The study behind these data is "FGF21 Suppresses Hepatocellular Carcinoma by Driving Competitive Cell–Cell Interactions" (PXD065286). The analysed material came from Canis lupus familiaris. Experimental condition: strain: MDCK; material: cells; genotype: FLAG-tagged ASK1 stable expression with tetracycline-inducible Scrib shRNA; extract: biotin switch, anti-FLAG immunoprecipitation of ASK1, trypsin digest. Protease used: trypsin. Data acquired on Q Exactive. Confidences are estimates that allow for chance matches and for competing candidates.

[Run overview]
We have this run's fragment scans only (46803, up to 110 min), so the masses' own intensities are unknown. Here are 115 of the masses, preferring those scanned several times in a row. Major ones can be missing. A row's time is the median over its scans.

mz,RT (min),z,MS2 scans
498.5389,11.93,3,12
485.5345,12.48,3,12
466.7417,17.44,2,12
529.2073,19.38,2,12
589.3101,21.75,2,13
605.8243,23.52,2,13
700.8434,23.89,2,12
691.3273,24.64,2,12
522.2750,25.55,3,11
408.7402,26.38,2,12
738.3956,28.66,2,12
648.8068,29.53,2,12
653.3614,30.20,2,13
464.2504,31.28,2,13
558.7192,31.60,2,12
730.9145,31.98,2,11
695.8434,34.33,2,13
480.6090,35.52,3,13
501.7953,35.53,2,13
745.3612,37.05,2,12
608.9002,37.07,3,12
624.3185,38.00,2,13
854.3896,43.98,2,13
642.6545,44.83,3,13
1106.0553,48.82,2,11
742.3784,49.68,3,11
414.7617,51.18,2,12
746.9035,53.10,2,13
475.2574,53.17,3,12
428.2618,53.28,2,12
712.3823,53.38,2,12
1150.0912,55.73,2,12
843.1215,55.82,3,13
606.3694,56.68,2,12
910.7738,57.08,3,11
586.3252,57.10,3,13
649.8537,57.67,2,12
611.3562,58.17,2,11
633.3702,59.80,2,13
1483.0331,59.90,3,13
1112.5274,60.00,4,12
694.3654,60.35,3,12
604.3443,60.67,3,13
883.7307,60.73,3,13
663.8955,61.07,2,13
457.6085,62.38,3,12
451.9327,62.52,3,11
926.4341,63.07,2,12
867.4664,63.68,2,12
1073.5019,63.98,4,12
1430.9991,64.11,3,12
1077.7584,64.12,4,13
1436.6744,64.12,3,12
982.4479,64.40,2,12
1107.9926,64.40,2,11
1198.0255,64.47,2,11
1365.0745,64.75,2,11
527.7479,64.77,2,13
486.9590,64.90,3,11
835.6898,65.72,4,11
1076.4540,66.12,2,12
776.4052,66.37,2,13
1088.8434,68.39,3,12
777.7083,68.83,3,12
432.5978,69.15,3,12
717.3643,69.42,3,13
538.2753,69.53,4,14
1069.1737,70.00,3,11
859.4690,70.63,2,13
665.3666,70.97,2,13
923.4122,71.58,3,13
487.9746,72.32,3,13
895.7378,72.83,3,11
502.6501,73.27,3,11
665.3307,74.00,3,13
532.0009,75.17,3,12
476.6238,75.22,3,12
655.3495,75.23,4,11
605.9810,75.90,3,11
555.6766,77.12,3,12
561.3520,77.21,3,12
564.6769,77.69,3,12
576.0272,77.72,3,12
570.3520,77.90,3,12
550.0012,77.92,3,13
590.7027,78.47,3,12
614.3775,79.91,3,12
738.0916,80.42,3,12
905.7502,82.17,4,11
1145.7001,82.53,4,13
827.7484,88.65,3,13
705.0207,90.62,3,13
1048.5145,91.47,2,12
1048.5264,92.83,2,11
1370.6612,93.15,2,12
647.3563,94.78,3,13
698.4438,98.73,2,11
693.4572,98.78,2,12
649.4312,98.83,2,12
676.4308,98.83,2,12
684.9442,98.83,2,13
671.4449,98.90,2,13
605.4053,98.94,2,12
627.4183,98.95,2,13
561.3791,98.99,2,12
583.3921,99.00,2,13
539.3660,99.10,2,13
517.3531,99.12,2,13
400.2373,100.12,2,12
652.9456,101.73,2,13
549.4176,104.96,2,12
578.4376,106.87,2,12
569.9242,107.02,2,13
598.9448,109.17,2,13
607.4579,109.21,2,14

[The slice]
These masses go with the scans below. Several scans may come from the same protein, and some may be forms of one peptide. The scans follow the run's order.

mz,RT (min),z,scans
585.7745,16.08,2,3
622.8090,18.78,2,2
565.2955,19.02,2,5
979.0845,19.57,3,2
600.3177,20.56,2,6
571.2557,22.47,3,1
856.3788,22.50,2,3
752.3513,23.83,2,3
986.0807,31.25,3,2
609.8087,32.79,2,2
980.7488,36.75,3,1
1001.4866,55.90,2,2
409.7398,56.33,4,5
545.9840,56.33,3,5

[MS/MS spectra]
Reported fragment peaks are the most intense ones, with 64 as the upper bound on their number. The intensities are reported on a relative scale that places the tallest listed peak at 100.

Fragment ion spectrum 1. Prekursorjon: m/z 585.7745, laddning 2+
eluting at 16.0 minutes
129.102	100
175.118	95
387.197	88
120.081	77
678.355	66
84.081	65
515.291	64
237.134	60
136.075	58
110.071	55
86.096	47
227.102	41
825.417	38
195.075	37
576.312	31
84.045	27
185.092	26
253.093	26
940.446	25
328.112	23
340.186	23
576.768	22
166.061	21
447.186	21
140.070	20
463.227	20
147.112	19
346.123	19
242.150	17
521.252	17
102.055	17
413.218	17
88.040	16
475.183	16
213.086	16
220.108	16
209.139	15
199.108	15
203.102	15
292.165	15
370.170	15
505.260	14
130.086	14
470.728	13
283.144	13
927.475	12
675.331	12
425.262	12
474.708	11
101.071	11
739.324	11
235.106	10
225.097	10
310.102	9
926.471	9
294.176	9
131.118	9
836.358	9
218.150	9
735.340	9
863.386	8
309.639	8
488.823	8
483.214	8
Fragment annotation: 175.118 is y1+; 387.197 is y3+; 515.291 is y4+; 678.355 is y5+; 825.417 is y6+; 413.218 is y6++; 940.446 is y7+; 470.728 is y7++; 521.252 is y8++; 346.123 is b3+; 370.170 is y3-NH3+; 213.086 is b2-H2O+; 328.112 is b3-H2O+; 475.183 is b4-H2O+; 863.386 is b7-H2O+; 102.055 is a1+; 203.102 is a2+; 576.768 is parent-H2O++; 292.165 is internal-YK; 84.045 is immonium E-H2O; 84.081 is immonium K-NH3; 88.040 is immonium D; 120.081 is immonium F; 136.075 is immonium Y
Plausible peptides:
  ETDFYKPDR (confidence 99%)
Source protein: Transmembrane protein 40 (TMEM40, A0A8C0TGR4)

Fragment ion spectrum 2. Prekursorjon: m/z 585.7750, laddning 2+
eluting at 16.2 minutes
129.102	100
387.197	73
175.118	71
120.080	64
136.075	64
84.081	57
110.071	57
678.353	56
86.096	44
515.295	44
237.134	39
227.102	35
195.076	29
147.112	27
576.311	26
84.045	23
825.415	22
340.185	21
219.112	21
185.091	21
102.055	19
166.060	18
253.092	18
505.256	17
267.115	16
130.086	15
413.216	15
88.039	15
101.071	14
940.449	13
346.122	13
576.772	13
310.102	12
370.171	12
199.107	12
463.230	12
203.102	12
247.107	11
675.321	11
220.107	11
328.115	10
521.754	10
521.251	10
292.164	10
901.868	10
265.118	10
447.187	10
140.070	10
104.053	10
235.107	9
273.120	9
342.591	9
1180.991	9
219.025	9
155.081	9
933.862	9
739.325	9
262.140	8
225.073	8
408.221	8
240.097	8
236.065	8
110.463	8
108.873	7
Same precursor as scan 1 and at about the same time. The peaks in common include scan 1's y1+, y3+, y4+, y5+, y6+, y6++, y7+ and y8++.
Fragment annotation: 175.118 is y1+; 387.197 is y3+; 515.295 is y4+; 678.353 is y5+; 825.415 is y6+; 413.216 is y6++; 940.449 is y7+; 521.251 is y8++; 346.122 is b3+; 273.120 is y2-NH3+; 370.171 is y3-NH3+; 328.115 is b3-H2O+; 102.055 is a1+; 203.102 is a2+; 576.772 is parent-H2O++; 84.045 is immonium E-H2O; 84.081 is immonium K-NH3; 88.039 is immonium D; 120.080 is immonium F; 136.075 is immonium Y; 521.754 is y8++ isotope
Plausible peptides:
  ETDFYKPDR (confidence 99%)
Source protein: Transmembrane protein 40 (TMEM40, A0A8C0TGR4)

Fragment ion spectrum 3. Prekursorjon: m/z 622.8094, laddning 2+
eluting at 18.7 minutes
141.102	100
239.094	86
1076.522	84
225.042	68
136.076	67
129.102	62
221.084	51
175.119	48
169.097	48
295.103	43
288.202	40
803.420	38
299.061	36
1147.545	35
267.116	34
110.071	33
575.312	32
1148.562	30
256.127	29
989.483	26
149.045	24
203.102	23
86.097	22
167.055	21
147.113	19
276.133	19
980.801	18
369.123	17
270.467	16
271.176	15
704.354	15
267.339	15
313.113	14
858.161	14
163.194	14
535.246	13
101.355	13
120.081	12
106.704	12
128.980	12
Fragment annotation: 175.119 is y1+; 288.202 is y2+; 575.312 is y5+; 704.354 is y6+; 803.420 is y7+; 989.483 is y9+; 1076.522 is y10+; 1147.545 is y11+; 169.097 is b2+; 256.127 is b3+; 271.176 is y2-NH3+; 141.102 is a2+; 86.097 is immonium L/I
Plausible peptides:
  PASGEVEASELR (confidence 99%)
Source protein: Transmembrane protein 40 (TMEM40, A0A8C0TGR4)

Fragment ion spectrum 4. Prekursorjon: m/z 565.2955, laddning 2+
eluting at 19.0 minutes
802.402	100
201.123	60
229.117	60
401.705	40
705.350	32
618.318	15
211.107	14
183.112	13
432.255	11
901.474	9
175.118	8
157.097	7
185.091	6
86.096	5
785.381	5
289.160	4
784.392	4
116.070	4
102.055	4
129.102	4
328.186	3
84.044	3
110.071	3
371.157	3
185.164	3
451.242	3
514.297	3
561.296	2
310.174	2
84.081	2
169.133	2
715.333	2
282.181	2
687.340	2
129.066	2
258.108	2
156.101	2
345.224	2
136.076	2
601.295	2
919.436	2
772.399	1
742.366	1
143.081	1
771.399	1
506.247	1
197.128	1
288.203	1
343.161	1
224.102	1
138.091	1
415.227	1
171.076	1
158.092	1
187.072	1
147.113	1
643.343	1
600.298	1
Fragment annotation: 175.118 is y1+; 288.203 is y2+; 345.224 is y3+; 432.255 is y4+; 561.296 is y5+; 618.318 is y6+; 705.350 is y7+; 802.402 is y8+; 401.705 is y8++; 901.474 is y9+; 451.242 is y9++; 229.117 is b2+; 328.186 is b3+; 158.092 is y1-NH3+; 415.227 is y4-NH3+; 601.295 is y6-NH3+; 687.340 is y7-H2O+; 784.392 is y8-H2O+; 211.107 is b2-H2O+; 310.174 is b3-H2O+; 102.055 is a1+; 201.123 is a2+; 157.097 is internal-PS-CO; 169.133 is internal-VP-CO; 185.091 is internal-PS; 187.072 is internal-GE; 197.128 is internal-VP; 371.157 is internal-PSGE; 84.044 is immonium E-H2O; 86.096 is immonium L/I
Plausible peptides:
  EVVPSGESGLR (confidence 99%)
Source protein: Transmembrane protein 40 (TMEM40, A0A8C0TGR4)

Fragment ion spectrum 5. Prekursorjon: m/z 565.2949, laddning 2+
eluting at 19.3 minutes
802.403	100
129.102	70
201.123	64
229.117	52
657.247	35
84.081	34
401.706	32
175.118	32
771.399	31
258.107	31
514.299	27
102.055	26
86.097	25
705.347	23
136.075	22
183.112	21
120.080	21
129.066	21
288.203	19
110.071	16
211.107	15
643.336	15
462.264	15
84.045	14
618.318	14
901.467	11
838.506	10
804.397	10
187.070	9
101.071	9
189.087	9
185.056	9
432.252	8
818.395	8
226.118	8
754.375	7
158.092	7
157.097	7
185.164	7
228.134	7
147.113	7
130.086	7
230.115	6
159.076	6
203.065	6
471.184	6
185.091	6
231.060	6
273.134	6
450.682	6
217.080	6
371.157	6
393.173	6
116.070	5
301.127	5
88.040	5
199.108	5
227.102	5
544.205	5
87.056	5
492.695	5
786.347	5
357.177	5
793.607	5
Same precursor as scan 4 and at about the same time. The peaks in common include that scan's y1+, y2+, y4+, y6+, y7+, y8+, y8++ and y9+.
Fragment annotation: 175.118 is y1+; 288.203 is y2+; 432.252 is y4+; 618.318 is y6+; 705.347 is y7+; 802.403 is y8+; 401.706 is y8++; 901.467 is y9+; 229.117 is b2+; 158.092 is y1-NH3+; 211.107 is b2-H2O+; 102.055 is a1+; 201.123 is a2+; 157.097 is internal-PS-CO; 159.076 is internal-GE-CO; 185.091 is internal-PS; 187.070 is internal-GE; 189.087 is internal-ES-CO; 217.080 is internal-ES; 371.157 is internal-PSGE; 84.045 is immonium E-H2O; 86.097 is immonium L/I
Plausible peptides:
  EVVPSGESGLR (confidence 99%)
Source protein: Transmembrane protein 40 (TMEM40, A0A8C0TGR4)

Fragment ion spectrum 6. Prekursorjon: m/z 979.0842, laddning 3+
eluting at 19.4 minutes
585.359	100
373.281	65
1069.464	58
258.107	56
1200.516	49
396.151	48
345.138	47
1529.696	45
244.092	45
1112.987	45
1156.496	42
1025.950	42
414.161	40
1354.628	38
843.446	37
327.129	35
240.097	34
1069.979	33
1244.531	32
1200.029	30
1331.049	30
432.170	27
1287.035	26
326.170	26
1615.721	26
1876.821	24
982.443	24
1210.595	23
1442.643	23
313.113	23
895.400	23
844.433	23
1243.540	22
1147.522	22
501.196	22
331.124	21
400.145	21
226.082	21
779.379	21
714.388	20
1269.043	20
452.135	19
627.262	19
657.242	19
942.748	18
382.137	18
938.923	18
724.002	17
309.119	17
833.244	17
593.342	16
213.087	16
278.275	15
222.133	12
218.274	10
Fragment annotation: 373.281 is y3+; 585.359 is y5+; 843.446 is y7+; 1210.595 is y10+; 1354.628 is y12+; 1615.721 is y15+; 895.400 is y17++; 1876.821 is y18+; 938.923 is y18++; 982.443 is y19++; 1025.950 is y20++; 1069.464 is y21++; 1112.987 is y22++; 1156.496 is y23++; 1200.029 is y24++; 1243.540 is y25++; 1287.035 is y26++; 258.107 is b3-H2O+; 345.138 is b4-H2O+; 432.170 is b5-H2O+; 213.087 is internal-PD; 326.170 is internal-PDL; 396.151 is internal-EHE
Plausible peptides:
  SSTSSSSSSSSSSSSSSSSGTEHEEPDLLK (confidence 99%)
Source protein: Transmembrane protein 40 (TMEM40, A0A8C0TGR4)

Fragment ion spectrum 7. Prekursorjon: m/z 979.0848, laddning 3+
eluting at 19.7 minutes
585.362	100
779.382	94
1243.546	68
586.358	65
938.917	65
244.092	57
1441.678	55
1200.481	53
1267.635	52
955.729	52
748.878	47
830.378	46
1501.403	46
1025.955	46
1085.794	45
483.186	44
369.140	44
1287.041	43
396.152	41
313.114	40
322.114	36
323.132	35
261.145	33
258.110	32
Same precursor as scan 6 and at about the same time. Shared peaks include scan 6's y5+, y18++, y20++, y25++ and y26++.
Fragment annotation: 585.362 is y5+; 1267.635 is y11+; 1441.678 is y13+; 938.917 is y18++; 1025.955 is y20++; 1243.546 is y25++; 1287.041 is y26++; 258.110 is b3-H2O+; 396.152 is internal-EHE
Plausible peptides:
  SSTSSSSSSSSSSSSSSSSGTEHEEPDLLK (confidence 60%)
Source protein: Transmembrane protein 40 (TMEM40, A0A8C0TGR4), if the peptide is right

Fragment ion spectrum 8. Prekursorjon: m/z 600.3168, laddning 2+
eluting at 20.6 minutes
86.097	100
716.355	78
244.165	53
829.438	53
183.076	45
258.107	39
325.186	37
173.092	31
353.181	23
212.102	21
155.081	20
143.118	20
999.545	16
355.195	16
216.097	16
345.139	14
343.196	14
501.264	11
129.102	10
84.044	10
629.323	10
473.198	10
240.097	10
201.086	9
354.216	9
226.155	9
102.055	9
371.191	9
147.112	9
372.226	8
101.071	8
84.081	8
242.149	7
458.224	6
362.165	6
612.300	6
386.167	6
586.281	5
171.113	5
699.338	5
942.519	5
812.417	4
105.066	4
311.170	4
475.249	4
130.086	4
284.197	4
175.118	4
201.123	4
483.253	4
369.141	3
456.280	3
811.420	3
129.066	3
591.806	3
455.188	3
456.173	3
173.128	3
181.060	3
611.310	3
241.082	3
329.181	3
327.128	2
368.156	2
Fragment annotation: 147.112 is y1+; 244.165 is y2+; 372.226 is y3+; 501.264 is y4+; 629.323 is y5+; 716.355 is y6+; 829.438 is y7+; 942.519 is y8+; 999.545 is y9+; 201.086 is b2+; 258.107 is b3+; 371.191 is b4+; 129.102 is y1-H2O+; 130.086 is y1-NH3+; 226.155 is y2-H2O+; 355.195 is y3-NH3+; 483.253 is y4-H2O+; 611.310 is y5-H2O+; 612.300 is y5-NH3+; 812.417 is y7-NH3+; 183.076 is b2-H2O+; 240.097 is b3-H2O+; 353.181 is b4-H2O+; 102.055 is a1+; 173.092 is a2+; 343.196 is a4+; 591.806 is parent-NH3++; 129.066 is internal-AG; 143.118 is internal-GL-CO; 171.113 is internal-GL; 173.128 is internal-LS-CO; 201.123 is internal-LS; 216.097 is internal-SQ; 242.149 is internal-AGL; 284.197 is internal-GLL; 311.170 is internal-LSQ-H2O; 327.128 is internal-SQE-H2O; 329.181 is internal-LSQ; 345.139 is internal-SQE; 368.156 is internal-QEQ-H2O; 386.167 is internal-QEQ; 458.224 is internal-LSQE; 473.198 is internal-SQEQ; 84.044 is immonium E-H2O; 84.081 is immonium K-NH3; 86.097 is immonium L/I; 101.071 is immonium Q
Plausible peptides:
  EAGLLSQEQPK (confidence 99%)
Source protein: Transmembrane protein 40 (TMEM40, A0A8C0TGR4)

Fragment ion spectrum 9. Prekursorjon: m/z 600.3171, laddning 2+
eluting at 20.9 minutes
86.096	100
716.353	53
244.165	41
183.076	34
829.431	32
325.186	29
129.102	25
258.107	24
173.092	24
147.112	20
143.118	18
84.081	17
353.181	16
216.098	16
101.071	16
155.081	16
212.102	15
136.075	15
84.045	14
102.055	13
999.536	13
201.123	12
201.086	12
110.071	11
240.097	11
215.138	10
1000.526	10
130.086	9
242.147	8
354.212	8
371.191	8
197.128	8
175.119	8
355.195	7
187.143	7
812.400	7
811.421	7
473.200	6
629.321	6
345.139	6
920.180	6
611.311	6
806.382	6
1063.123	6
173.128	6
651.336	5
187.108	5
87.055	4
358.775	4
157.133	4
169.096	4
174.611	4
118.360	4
The same precursor as scan 8 and at about the same time. Shared peaks include scan 8's b3+, b4+, y1+, y2+, y5+, y6+, y7+ and y9+.
Fragment annotation: 147.112 is y1+; 244.165 is y2+; 629.321 is y5+; 716.353 is y6+; 829.431 is y7+; 999.536 is y9+; 201.086 is b2+; 258.107 is b3+; 371.191 is b4+; 129.102 is y1-H2O+; 130.086 is y1-NH3+; 354.212 is y3-H2O+; 355.195 is y3-NH3+; 611.311 is y5-H2O+; 811.421 is y7-H2O+; 812.400 is y7-NH3+; 183.076 is b2-H2O+; 240.097 is b3-H2O+; 353.181 is b4-H2O+; 102.055 is a1+; 173.092 is a2+; 173.128 is internal-LS-CO; 201.123 is internal-LS; 216.098 is internal-SQ; 242.147 is internal-AGL; 345.139 is internal-SQE; 473.200 is internal-SQEQ; 84.045 is immonium E-H2O; 84.081 is immonium K-NH3; 86.096 is immonium L/I; 101.071 is immonium Q
Plausible peptides:
  EAGLLSQEQPK (confidence 99%)
Source protein: Transmembrane protein 40 (TMEM40, A0A8C0TGR4)

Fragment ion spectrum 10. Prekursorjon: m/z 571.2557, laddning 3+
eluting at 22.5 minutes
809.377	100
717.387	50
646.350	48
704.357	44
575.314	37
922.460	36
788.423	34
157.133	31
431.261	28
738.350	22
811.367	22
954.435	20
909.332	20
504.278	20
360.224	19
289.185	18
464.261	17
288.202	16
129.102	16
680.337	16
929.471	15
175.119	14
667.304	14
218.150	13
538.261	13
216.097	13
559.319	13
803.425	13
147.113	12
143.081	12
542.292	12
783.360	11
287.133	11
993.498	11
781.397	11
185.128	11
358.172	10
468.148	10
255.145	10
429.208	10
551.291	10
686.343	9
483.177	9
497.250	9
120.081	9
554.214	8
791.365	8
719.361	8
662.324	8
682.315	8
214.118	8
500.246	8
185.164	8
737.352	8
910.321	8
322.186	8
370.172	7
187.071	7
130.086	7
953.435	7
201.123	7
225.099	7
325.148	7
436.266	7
Relative to scan 3, the neutral mass is about 467.14 Da heavier. The peaks in common include scan 3's y1+, y2+, y5+, y6+ and y7+.
Fragment annotation: 175.119 is y1+; 288.202 is y2+; 504.278 is y4+; 575.314 is y5+; 704.357 is y6+; 803.425 is y7+; 468.148 is b4+; 909.332 is b9+; 686.343 is y6-H2O+; 255.145 is b3-H3PO4+; 370.172 is b4-H3PO4+; 538.261 is b6-H3PO4+; 682.315 is b8-H3PO4+; 216.097 is internal-ASG
Plausible peptides:
  KGS[+79.9663]DPASGEVEASELR (confidence 90%)
Source protein: Transmembrane protein 40 (TMEM40, A0A8C0TGR4)

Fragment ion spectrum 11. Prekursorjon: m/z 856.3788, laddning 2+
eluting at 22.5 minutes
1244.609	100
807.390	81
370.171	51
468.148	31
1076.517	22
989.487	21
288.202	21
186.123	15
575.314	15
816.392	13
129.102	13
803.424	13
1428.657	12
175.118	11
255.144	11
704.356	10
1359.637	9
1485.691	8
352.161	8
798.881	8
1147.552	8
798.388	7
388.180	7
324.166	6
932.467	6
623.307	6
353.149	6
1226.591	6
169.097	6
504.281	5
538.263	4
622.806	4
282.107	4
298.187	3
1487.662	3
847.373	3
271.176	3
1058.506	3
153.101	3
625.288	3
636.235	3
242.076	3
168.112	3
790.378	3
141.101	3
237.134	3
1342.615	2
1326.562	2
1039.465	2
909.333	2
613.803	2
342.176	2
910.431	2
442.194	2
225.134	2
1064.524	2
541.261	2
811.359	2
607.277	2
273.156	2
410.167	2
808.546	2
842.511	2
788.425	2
The same neutral mass as scan 10, at another charge and at about the same time. Shared peaks include that scan's b4+, b9+, y1+, y2+, y4+, y5+, y6+ and y7+.
Fragment annotation: 175.118 is y1+; 288.202 is y2+; 504.281 is y4+; 575.314 is y5+; 704.356 is y6+; 803.424 is y7+; 932.467 is y8+; 989.487 is y9+; 1076.517 is y10+; 1147.552 is y11+; 1244.609 is y12+; 622.806 is y12++; 1359.637 is y13+; 186.123 is b2+; 468.148 is b4+; 636.235 is b6+; 909.333 is b9+; 271.176 is y2-NH3+; 1058.506 is y10-H2O+; 1226.591 is y12-H2O+; 613.803 is y12-H2O++; 1342.615 is y13-NH3+; 1428.657 is y14-H3PO4+; 1485.691 is y15-H3PO4+; 168.112 is b2-H2O+; 169.097 is b2-NH3+; 255.144 is b3-H3PO4+; 370.171 is b4-H3PO4+; 538.263 is b6-H3PO4+; 625.288 is b7-H3PO4+; 811.359 is b9-H3PO4+; 910.431 is b10-H3PO4+; 1039.465 is b11-H3PO4+; 807.390 is parent-H3PO4++; 847.373 is parent-H2O++; 442.194 is internal-PASGE; 541.261 is internal-PASGEV; 623.307 is y12++ isotope
Plausible peptides:
  KGS[+79.9663]DPASGEVEASELR (confidence 98%)
Source protein: Transmembrane protein 40 (TMEM40, A0A8C0TGR4)

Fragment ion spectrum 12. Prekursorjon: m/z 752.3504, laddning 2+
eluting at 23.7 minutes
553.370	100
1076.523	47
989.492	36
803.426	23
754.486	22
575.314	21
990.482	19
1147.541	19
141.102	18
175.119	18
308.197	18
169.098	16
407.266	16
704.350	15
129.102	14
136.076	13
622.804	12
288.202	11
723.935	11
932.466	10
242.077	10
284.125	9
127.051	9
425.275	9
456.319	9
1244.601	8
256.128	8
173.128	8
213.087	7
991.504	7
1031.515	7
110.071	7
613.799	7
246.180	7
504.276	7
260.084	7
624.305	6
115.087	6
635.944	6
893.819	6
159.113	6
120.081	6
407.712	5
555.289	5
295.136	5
Against scan 3, this peptide measures about 259.08 Da heavier. Recurring here: scan 3's y1+, y2+, y5+, y6+, y7+, y9+, y10+ and y11+.
Fragment annotation: 175.119 is y1+; 288.202 is y2+; 504.276 is y4+; 575.314 is y5+; 704.350 is y6+; 803.426 is y7+; 932.466 is y8+; 989.492 is y9+; 1076.523 is y10+; 1147.541 is y11+; 1244.601 is y12+; 622.804 is y12++; 260.084 is b3+; 613.799 is y12-H2O++; 127.051 is b2-H2O+; 242.077 is b3-H2O+; 141.102 is internal-PA-CO; 169.098 is internal-PA; 213.087 is internal-DP; 256.128 is internal-PAS; 284.125 is internal-DPA
Plausible peptides:
  GSDPASGEVEASELR (confidence 99%)
Source protein: Transmembrane protein 40 (TMEM40, A0A8C0TGR4)

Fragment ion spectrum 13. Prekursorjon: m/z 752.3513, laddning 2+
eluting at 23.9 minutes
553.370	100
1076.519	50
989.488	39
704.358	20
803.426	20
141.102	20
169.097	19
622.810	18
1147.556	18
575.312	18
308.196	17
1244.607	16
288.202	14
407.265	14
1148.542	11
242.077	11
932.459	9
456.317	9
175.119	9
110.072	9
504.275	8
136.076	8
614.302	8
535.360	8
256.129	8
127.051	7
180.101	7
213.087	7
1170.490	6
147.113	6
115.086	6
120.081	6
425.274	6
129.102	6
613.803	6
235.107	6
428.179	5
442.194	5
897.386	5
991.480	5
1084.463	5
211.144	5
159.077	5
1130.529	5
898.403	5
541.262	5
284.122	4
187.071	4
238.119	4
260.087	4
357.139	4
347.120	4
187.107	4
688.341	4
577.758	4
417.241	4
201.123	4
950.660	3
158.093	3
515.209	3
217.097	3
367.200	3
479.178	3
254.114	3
The same precursor as scan 12 and at about the same time. Shared peaks include scan 12's y6+, y7+, y8+, y9+, y10+, y11+, y12+ and y12++.
Fragment annotation: 175.119 is y1+; 288.202 is y2+; 417.241 is y3+; 504.275 is y4+; 575.312 is y5+; 704.358 is y6+; 803.426 is y7+; 932.459 is y8+; 989.488 is y9+; 1076.519 is y10+; 1147.556 is y11+; 1244.607 is y12+; 622.810 is y12++; 260.087 is b3+; 357.139 is b4+; 428.179 is b5+; 515.209 is b6+; 158.093 is y1-NH3+; 1130.529 is y11-NH3+; 613.803 is y12-H2O++; 614.302 is y12-NH3++; 127.051 is b2-H2O+; 242.077 is b3-H2O+; 141.102 is internal-PA-CO; 159.077 is internal-AS; 169.097 is internal-PA; 187.071 is internal-GE; 213.087 is internal-DP; 238.119 is internal-PAS-H2O; 256.129 is internal-PAS; 284.122 is internal-DPA; 442.194 is internal-PASGE; 541.262 is internal-PASGEV
Plausible peptides:
  GSDPASGEVEASELR (confidence 99%)
Source protein: Transmembrane protein 40 (TMEM40, A0A8C0TGR4)

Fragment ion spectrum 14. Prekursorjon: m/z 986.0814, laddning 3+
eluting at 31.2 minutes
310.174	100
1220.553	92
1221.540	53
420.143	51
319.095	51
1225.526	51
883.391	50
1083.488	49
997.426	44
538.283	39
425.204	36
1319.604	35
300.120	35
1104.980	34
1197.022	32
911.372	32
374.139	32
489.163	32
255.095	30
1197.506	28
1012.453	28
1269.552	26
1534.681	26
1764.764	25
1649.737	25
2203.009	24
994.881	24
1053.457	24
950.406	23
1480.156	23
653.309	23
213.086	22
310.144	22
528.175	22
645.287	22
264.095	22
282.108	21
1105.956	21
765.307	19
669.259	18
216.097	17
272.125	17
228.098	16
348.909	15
Fragment annotation: 310.174 is y2+; 425.204 is y3+; 538.283 is y4+; 653.309 is y5+; 883.391 is y7+; 1012.453 is y8+; 1083.488 is y9+; 1220.553 is y10+; 1319.604 is y11+; 1534.681 is y13+; 1649.737 is y14+; 1764.764 is y15+; 997.426 is y17++; 1104.980 is y19++; 1197.022 is y21++; 1225.526 is y22++; 319.095 is b2+; 420.143 is b3+; 255.095 is b2-CH4SO+; 489.163 is b4-H2O+; 216.097 is internal-SQ; 272.125 is internal-PSS
Plausible peptides:
  [+42.0106]-M[+15.9949]ETSGPSSQTQDDSQVHAETEDLDYK (confidence 99%)
Source protein: Transmembrane protein 40 (TMEM40, A0A8C0TGR4)

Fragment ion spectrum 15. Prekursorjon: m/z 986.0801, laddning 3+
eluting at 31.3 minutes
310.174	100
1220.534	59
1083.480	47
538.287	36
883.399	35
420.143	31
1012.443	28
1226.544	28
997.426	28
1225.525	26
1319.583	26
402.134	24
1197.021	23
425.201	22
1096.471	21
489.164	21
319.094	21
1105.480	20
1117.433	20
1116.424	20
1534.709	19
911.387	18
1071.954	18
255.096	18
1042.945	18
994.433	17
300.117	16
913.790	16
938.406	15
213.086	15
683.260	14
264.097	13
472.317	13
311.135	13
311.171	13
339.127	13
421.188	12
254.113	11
Same precursor as scan 14 and at about the same time. The peaks in common include that scan's y7+, y8+, y9+, y10+, y13+, y17++, y21++ and y22++.
Fragment annotation: 310.174 is y2+; 425.201 is y3+; 538.287 is y4+; 883.399 is y7+; 1012.443 is y8+; 1083.480 is y9+; 1220.534 is y10+; 1534.709 is y13+; 997.426 is y17++; 1197.021 is y21++; 1225.525 is y22++; 1319.583 is y24++; 319.094 is b2+; 420.143 is b3+; 994.433 is y8-H2O+; 938.406 is y16-NH3++; 1096.471 is y19-NH3++; 255.096 is b2-CH4SO+; 402.134 is b3-H2O+; 489.164 is b4-H2O+
Plausible peptides:
  [+42.0106]-M[+15.9949]ETSGPSSQTQDDSQVHAETEDLDYK (confidence 99%)
Source protein: Transmembrane protein 40 (TMEM40, A0A8C0TGR4)

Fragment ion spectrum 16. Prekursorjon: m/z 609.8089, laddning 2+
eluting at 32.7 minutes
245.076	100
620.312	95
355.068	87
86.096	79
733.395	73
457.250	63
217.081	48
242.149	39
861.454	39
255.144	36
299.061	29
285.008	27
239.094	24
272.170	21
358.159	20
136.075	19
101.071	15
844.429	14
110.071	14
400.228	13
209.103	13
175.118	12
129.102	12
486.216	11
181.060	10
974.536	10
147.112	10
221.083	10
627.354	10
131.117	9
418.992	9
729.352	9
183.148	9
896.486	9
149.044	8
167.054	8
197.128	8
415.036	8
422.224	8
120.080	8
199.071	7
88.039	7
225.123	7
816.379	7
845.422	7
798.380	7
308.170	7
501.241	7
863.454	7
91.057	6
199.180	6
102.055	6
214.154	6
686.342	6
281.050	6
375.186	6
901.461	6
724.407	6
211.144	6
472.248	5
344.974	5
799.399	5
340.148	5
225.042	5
Fragment annotation: 175.118 is y1+; 272.170 is y2+; 400.228 is y4+; 457.250 is y5+; 620.312 is y6+; 733.395 is y7+; 861.454 is y8+; 974.536 is y9+; 245.076 is b2+; 358.159 is b3+; 486.216 is b4+; 255.144 is y2-NH3+; 844.429 is y8-NH3+; 340.148 is b3-H2O+; 88.039 is a1+; 217.081 is a2+; 214.154 is internal-LQ-CO; 242.149 is internal-LQ; 86.096 is immonium L/I; 101.071 is immonium Q; 102.055 is immonium E; 136.075 is immonium Y
Plausible peptides:
  DELQLYGGAPR (confidence 99%)
Source protein: Transmembrane protein 40 (TMEM40, A0A8C0TGR4)

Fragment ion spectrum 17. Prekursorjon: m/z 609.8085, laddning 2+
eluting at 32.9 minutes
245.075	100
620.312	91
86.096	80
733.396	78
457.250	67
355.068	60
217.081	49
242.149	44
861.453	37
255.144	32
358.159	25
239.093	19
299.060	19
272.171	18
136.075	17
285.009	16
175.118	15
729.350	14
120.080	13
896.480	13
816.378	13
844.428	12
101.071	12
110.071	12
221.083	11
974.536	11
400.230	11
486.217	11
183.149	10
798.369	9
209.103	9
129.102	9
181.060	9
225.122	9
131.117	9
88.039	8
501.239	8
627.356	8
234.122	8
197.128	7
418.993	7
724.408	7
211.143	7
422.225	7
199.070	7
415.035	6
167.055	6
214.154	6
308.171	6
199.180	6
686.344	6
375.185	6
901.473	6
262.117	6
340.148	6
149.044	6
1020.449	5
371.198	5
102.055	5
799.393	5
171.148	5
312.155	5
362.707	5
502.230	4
Same precursor as scan 16 and at about the same time. Shared peaks include scan 16's y1+, y2+, y4+, y5+, y6+, y7+, y8+ and y9+.
Fragment annotation: 175.118 is y1+; 272.171 is y2+; 400.230 is y4+; 457.250 is y5+; 620.312 is y6+; 733.396 is y7+; 861.453 is y8+; 974.536 is y9+; 245.075 is b2+; 358.159 is b3+; 486.217 is b4+; 255.144 is y2-NH3+; 844.428 is y8-NH3+; 340.148 is b3-H2O+; 88.039 is a1+; 217.081 is a2+; 214.154 is internal-LQ-CO; 242.149 is internal-LQ; 86.096 is immonium L/I; 101.071 is immonium Q; 102.055 is immonium E; 136.075 is immonium Y
Plausible peptides:
  DELQLYGGAPR (confidence 99%)
Source protein: Transmembrane protein 40 (TMEM40, A0A8C0TGR4)

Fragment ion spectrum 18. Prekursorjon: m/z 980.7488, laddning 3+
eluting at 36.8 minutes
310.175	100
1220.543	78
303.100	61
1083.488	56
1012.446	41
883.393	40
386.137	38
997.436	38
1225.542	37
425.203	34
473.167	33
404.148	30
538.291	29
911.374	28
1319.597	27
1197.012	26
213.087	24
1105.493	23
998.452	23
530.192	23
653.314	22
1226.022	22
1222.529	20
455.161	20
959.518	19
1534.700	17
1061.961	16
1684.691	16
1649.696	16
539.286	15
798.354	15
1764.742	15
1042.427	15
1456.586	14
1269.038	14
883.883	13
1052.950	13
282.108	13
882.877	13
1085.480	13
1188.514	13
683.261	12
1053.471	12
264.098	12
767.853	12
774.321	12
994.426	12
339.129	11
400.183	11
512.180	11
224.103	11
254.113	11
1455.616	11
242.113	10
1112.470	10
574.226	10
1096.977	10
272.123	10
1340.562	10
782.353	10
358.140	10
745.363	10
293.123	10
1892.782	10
Relative to scan 15, this peptide measures about 15.99 Da lighter. The peaks in common include that scan's y7+, y8+, y9+, y10+, y13+, y17++, y21++ and y22++. Moved by the same mass: that scan's b2+ to 303.100, b3+ to 404.148.
Fragment annotation: 310.175 is y2+; 425.203 is y3+; 538.291 is y4+; 653.314 is y5+; 782.353 is y6+; 883.393 is y7+; 1012.446 is y8+; 1083.488 is y9+; 1220.543 is y10+; 1319.597 is y11+; 1534.700 is y13+; 767.853 is y13++; 1649.696 is y14+; 1764.742 is y15+; 882.877 is y15++; 1892.782 is y16+; 997.436 is y17++; 1197.012 is y21++; 1225.542 is y22++; 1269.038 is y23++; 303.100 is b2+; 404.148 is b3+; 994.426 is y8-H2O+; 1052.950 is y18-NH3++; 1188.514 is y21-NH3++; 386.137 is b3-H2O+; 473.167 is b4-H2O+; 530.192 is b5-H2O+; 224.103 is internal-SGP-H2O; 242.113 is internal-SGP; 254.113 is internal-PSS-H2O; 272.123 is internal-PSS; 400.183 is internal-PSSQ
Plausible peptides:
  [+42.0106]-METSGPSSQTQDDSQVHAETEDLDYK (confidence 99%)
Source protein: Transmembrane protein 40 (TMEM40, A0A8C0TGR4)

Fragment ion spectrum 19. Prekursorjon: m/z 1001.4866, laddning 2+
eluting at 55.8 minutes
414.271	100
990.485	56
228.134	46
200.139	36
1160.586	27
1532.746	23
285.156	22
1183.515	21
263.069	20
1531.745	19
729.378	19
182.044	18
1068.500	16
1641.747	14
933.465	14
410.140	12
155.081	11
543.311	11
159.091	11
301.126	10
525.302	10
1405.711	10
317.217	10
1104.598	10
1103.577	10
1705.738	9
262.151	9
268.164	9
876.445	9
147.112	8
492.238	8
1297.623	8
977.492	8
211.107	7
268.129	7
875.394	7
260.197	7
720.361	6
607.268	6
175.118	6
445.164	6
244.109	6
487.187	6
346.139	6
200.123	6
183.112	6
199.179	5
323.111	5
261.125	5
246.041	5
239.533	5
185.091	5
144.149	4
Fragment annotation: 147.112 is y1+; 260.197 is y2+; 317.217 is y3+; 414.271 is y4+; 543.311 is y5+; 729.378 is y7+; 876.445 is y8+; 933.465 is y9+; 990.485 is y10+; 1103.577 is y11+; 1160.586 is y12+; 1531.745 is y16+; 228.134 is b2+; 285.156 is b3+; 525.302 is y5-H2O+; 211.107 is b2-NH3+; 268.129 is b3-NH3+; 200.139 is a2+; 155.081 is internal-PG; 244.109 is internal-GW; 268.164 is internal-PGI; 301.126 is internal-GWG; 159.091 is immonium W; 1532.746 is y16+ isotope
Plausible peptides:
  NIGWGADQGIGGFGEEPGIK (confidence 99%)
Source protein: Immediate early response 3-interacting protein 1 (A0A8C0Q7C7)

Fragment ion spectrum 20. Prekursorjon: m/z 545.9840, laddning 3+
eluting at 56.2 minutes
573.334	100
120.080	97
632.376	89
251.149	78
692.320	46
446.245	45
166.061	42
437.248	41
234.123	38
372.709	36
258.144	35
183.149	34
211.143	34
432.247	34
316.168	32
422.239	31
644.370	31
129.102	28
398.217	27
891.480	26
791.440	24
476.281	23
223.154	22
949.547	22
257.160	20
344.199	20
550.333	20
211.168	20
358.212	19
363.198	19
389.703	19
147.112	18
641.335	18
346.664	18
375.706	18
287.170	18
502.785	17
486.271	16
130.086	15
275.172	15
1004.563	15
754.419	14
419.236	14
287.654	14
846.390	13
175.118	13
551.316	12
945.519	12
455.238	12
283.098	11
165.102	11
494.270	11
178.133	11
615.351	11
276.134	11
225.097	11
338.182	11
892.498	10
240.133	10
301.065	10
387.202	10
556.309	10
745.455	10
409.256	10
Fragment annotation: 147.112 is y1+; 275.172 is y2+; 422.239 is y3+; 632.376 is y5+; 745.455 is y6+; 949.547 is y8+; 251.149 is b2+; 338.182 is b3+; 437.248 is b4+; 550.333 is b5+; 344.199 is b6++; 372.709 is b7++; 891.480 is b8+; 446.245 is b8++; 1004.563 is b9+; 502.785 is b9++; 551.316 is b10++; 129.102 is y1-H2O+; 130.086 is y1-NH3+; 257.160 is y2-H2O+; 258.144 is y2-NH3+; 615.351 is y5-NH3+; 419.236 is b4-H2O+; 223.154 is a2+; 409.256 is a4+; 183.149 is internal-IP-CO; 211.143 is internal-IP; 225.097 is internal-HS; 276.134 is internal-FQ; 358.212 is internal-FIP; 455.238 is internal-LHGF; 486.271 is internal-PLFQ; 120.080 is immonium F
Plausible peptides:
  IHSVLHGFIPLFQK (confidence 99%)
Source protein: Transmembrane protein 40 (TMEM40, A0A8C0TGR4)

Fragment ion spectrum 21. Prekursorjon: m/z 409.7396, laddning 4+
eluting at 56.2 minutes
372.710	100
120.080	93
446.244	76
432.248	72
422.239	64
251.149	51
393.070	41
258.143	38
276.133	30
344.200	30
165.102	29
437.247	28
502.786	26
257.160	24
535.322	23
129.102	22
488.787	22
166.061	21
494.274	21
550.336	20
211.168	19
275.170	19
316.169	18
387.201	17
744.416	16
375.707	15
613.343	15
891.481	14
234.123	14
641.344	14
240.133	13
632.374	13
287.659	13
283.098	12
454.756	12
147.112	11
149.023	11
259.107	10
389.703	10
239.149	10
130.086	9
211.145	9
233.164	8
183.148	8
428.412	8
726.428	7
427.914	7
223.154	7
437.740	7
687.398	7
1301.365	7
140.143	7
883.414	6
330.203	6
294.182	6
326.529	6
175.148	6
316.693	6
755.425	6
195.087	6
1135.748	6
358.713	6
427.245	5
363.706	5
The same neutral mass as scan 20, in a different charge state and at about the same time. Recurring here: scan 20's b7++, b8+, b8++, b9++, y1+, y2+, y3+ and y5+.
Fragment annotation: 147.112 is y1+; 275.170 is y2+; 422.239 is y3+; 535.322 is y4+; 632.374 is y5+; 316.693 is y5++; 251.149 is b2+; 437.247 is b4+; 550.336 is b5+; 687.398 is b6+; 344.200 is b6++; 744.416 is b7+; 372.710 is b7++; 891.481 is b8+; 446.244 is b8++; 502.786 is b9++; 129.102 is y1-H2O+; 130.086 is y1-NH3+; 257.160 is y2-H2O+; 258.143 is y2-NH3+; 363.706 is b7-H2O++; 223.154 is a2+; 183.148 is internal-IP-CO; 195.087 is internal-HG; 211.145 is internal-IP; 276.133 is internal-FQ; 120.080 is immonium F
Plausible peptides:
  IHSVLHGFIPLFQK (confidence 99%)
Source protein: Transmembrane protein 40 (TMEM40, A0A8C0TGR4)

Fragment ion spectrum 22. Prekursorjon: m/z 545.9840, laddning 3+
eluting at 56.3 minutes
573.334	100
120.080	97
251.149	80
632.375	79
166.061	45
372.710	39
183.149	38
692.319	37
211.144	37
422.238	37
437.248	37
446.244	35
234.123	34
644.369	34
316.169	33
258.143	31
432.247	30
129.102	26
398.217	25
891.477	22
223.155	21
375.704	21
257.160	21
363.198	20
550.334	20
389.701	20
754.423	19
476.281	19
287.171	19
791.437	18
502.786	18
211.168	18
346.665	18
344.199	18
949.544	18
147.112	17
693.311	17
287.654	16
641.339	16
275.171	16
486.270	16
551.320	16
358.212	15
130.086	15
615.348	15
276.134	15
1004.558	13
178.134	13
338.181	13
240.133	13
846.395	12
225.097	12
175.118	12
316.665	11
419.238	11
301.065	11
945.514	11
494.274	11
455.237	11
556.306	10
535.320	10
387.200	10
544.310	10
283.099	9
Same precursor as scan 20 and at about the same time. The peaks in common include that scan's b8++, b9+, b9++, y1+, y2+, y3+, y5+ and y8+.
Fragment annotation: 147.112 is y1+; 275.171 is y2+; 422.238 is y3+; 535.320 is y4+; 632.375 is y5+; 949.544 is y8+; 251.149 is b2+; 338.181 is b3+; 437.248 is b4+; 550.334 is b5+; 344.199 is b6++; 372.710 is b7++; 891.477 is b8+; 446.244 is b8++; 1004.558 is b9+; 502.786 is b9++; 129.102 is y1-H2O+; 130.086 is y1-NH3+; 257.160 is y2-H2O+; 258.143 is y2-NH3+; 615.348 is y5-NH3+; 419.238 is b4-H2O+; 223.155 is a2+; 183.149 is internal-IP-CO; 211.144 is internal-IP; 225.097 is internal-HS; 276.134 is internal-FQ; 358.212 is internal-FIP; 455.237 is internal-LHGF; 486.270 is internal-PLFQ; 120.080 is immonium F
Plausible peptides:
  IHSVLHGFIPLFQK (confidence 99%)
Source protein: Transmembrane protein 40 (TMEM40, A0A8C0TGR4)

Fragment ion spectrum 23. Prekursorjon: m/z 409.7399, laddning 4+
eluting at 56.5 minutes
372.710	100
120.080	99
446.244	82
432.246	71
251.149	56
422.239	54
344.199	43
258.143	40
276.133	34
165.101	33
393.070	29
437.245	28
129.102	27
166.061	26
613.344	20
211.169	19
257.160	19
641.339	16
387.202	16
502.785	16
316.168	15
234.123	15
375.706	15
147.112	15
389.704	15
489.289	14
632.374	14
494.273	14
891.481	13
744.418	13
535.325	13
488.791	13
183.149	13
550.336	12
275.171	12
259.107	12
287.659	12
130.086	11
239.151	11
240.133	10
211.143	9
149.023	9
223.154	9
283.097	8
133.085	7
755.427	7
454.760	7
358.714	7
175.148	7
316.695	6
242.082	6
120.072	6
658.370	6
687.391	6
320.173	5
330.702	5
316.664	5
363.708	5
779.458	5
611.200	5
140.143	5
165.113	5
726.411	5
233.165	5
The same neutral mass as scan 20, at another charge and at about the same time. The peaks in common include scan 20's b7++, b8+, b8++, b9++, y1+, y2+, y3+ and y5+.
Fragment annotation: 147.112 is y1+; 275.171 is y2+; 422.239 is y3+; 535.325 is y4+; 632.374 is y5+; 316.695 is y5++; 251.149 is b2+; 437.245 is b4+; 550.336 is b5+; 687.391 is b6+; 344.199 is b6++; 744.418 is b7+; 372.710 is b7++; 891.481 is b8+; 446.244 is b8++; 502.785 is b9++; 129.102 is y1-H2O+; 130.086 is y1-NH3+; 257.160 is y2-H2O+; 258.143 is y2-NH3+; 320.173 is b3-H2O+; 726.411 is b7-H2O+; 363.708 is b7-H2O++; 223.154 is a2+; 183.149 is internal-IP-CO; 211.143 is internal-IP; 276.133 is internal-FQ; 120.080 is immonium F
Plausible peptides:
  IHSVLHGFIPLFQK (confidence 99%)
Source protein: Transmembrane protein 40 (TMEM40, A0A8C0TGR4)

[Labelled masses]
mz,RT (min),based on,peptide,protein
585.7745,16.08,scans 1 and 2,ETDFYKPDR,TMEM40
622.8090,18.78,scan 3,PASGEVEASELR,TMEM40
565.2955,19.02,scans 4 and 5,EVVPSGESGLR,TMEM40
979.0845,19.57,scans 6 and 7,SSTSSSSSSSSSSSSSSSSGTEHEEPDLLK,TMEM40
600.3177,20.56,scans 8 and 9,EAGLLSQEQPK,TMEM40
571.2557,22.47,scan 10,KGS[+79.9663]DPASGEVEASELR,TMEM40
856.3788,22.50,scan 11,KGS[+79.9663]DPASGEVEASELR,TMEM40
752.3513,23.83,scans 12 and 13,GSDPASGEVEASELR,TMEM40
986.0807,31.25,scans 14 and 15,[+42.0106]-M[+15.9949]ETSGPSSQTQDDSQVHAETEDLDYK,TMEM40
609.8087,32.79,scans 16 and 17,DELQLYGGAPR,TMEM40
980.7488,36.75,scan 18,[+42.0106]-METSGPSSQTQDDSQVHAETEDLDYK,TMEM40
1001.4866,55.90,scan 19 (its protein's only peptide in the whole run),NIGWGADQGIGGFGEEPGIK,Immediate early response 3-interacting protein 1 (A0A8C0Q7C7) (rests on one peptide)
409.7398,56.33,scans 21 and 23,IHSVLHGFIPLFQK,TMEM40
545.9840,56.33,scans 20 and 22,IHSVLHGFIPLFQK,TMEM40

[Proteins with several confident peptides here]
- Scans 1, 2, 3, 4, 5, 6, 8, 9, 10, 11, 12, 13, 14, 15, 16, 17, 18, 20, 21, 22 and 23: 10 peptides of Transmembrane protein 40 (TMEM40, A0A8C0TGR4). These scans cover residues 1-46, 50-101, 103-118 and 178-191 of its 270 residues. Scan 7 may belong here too.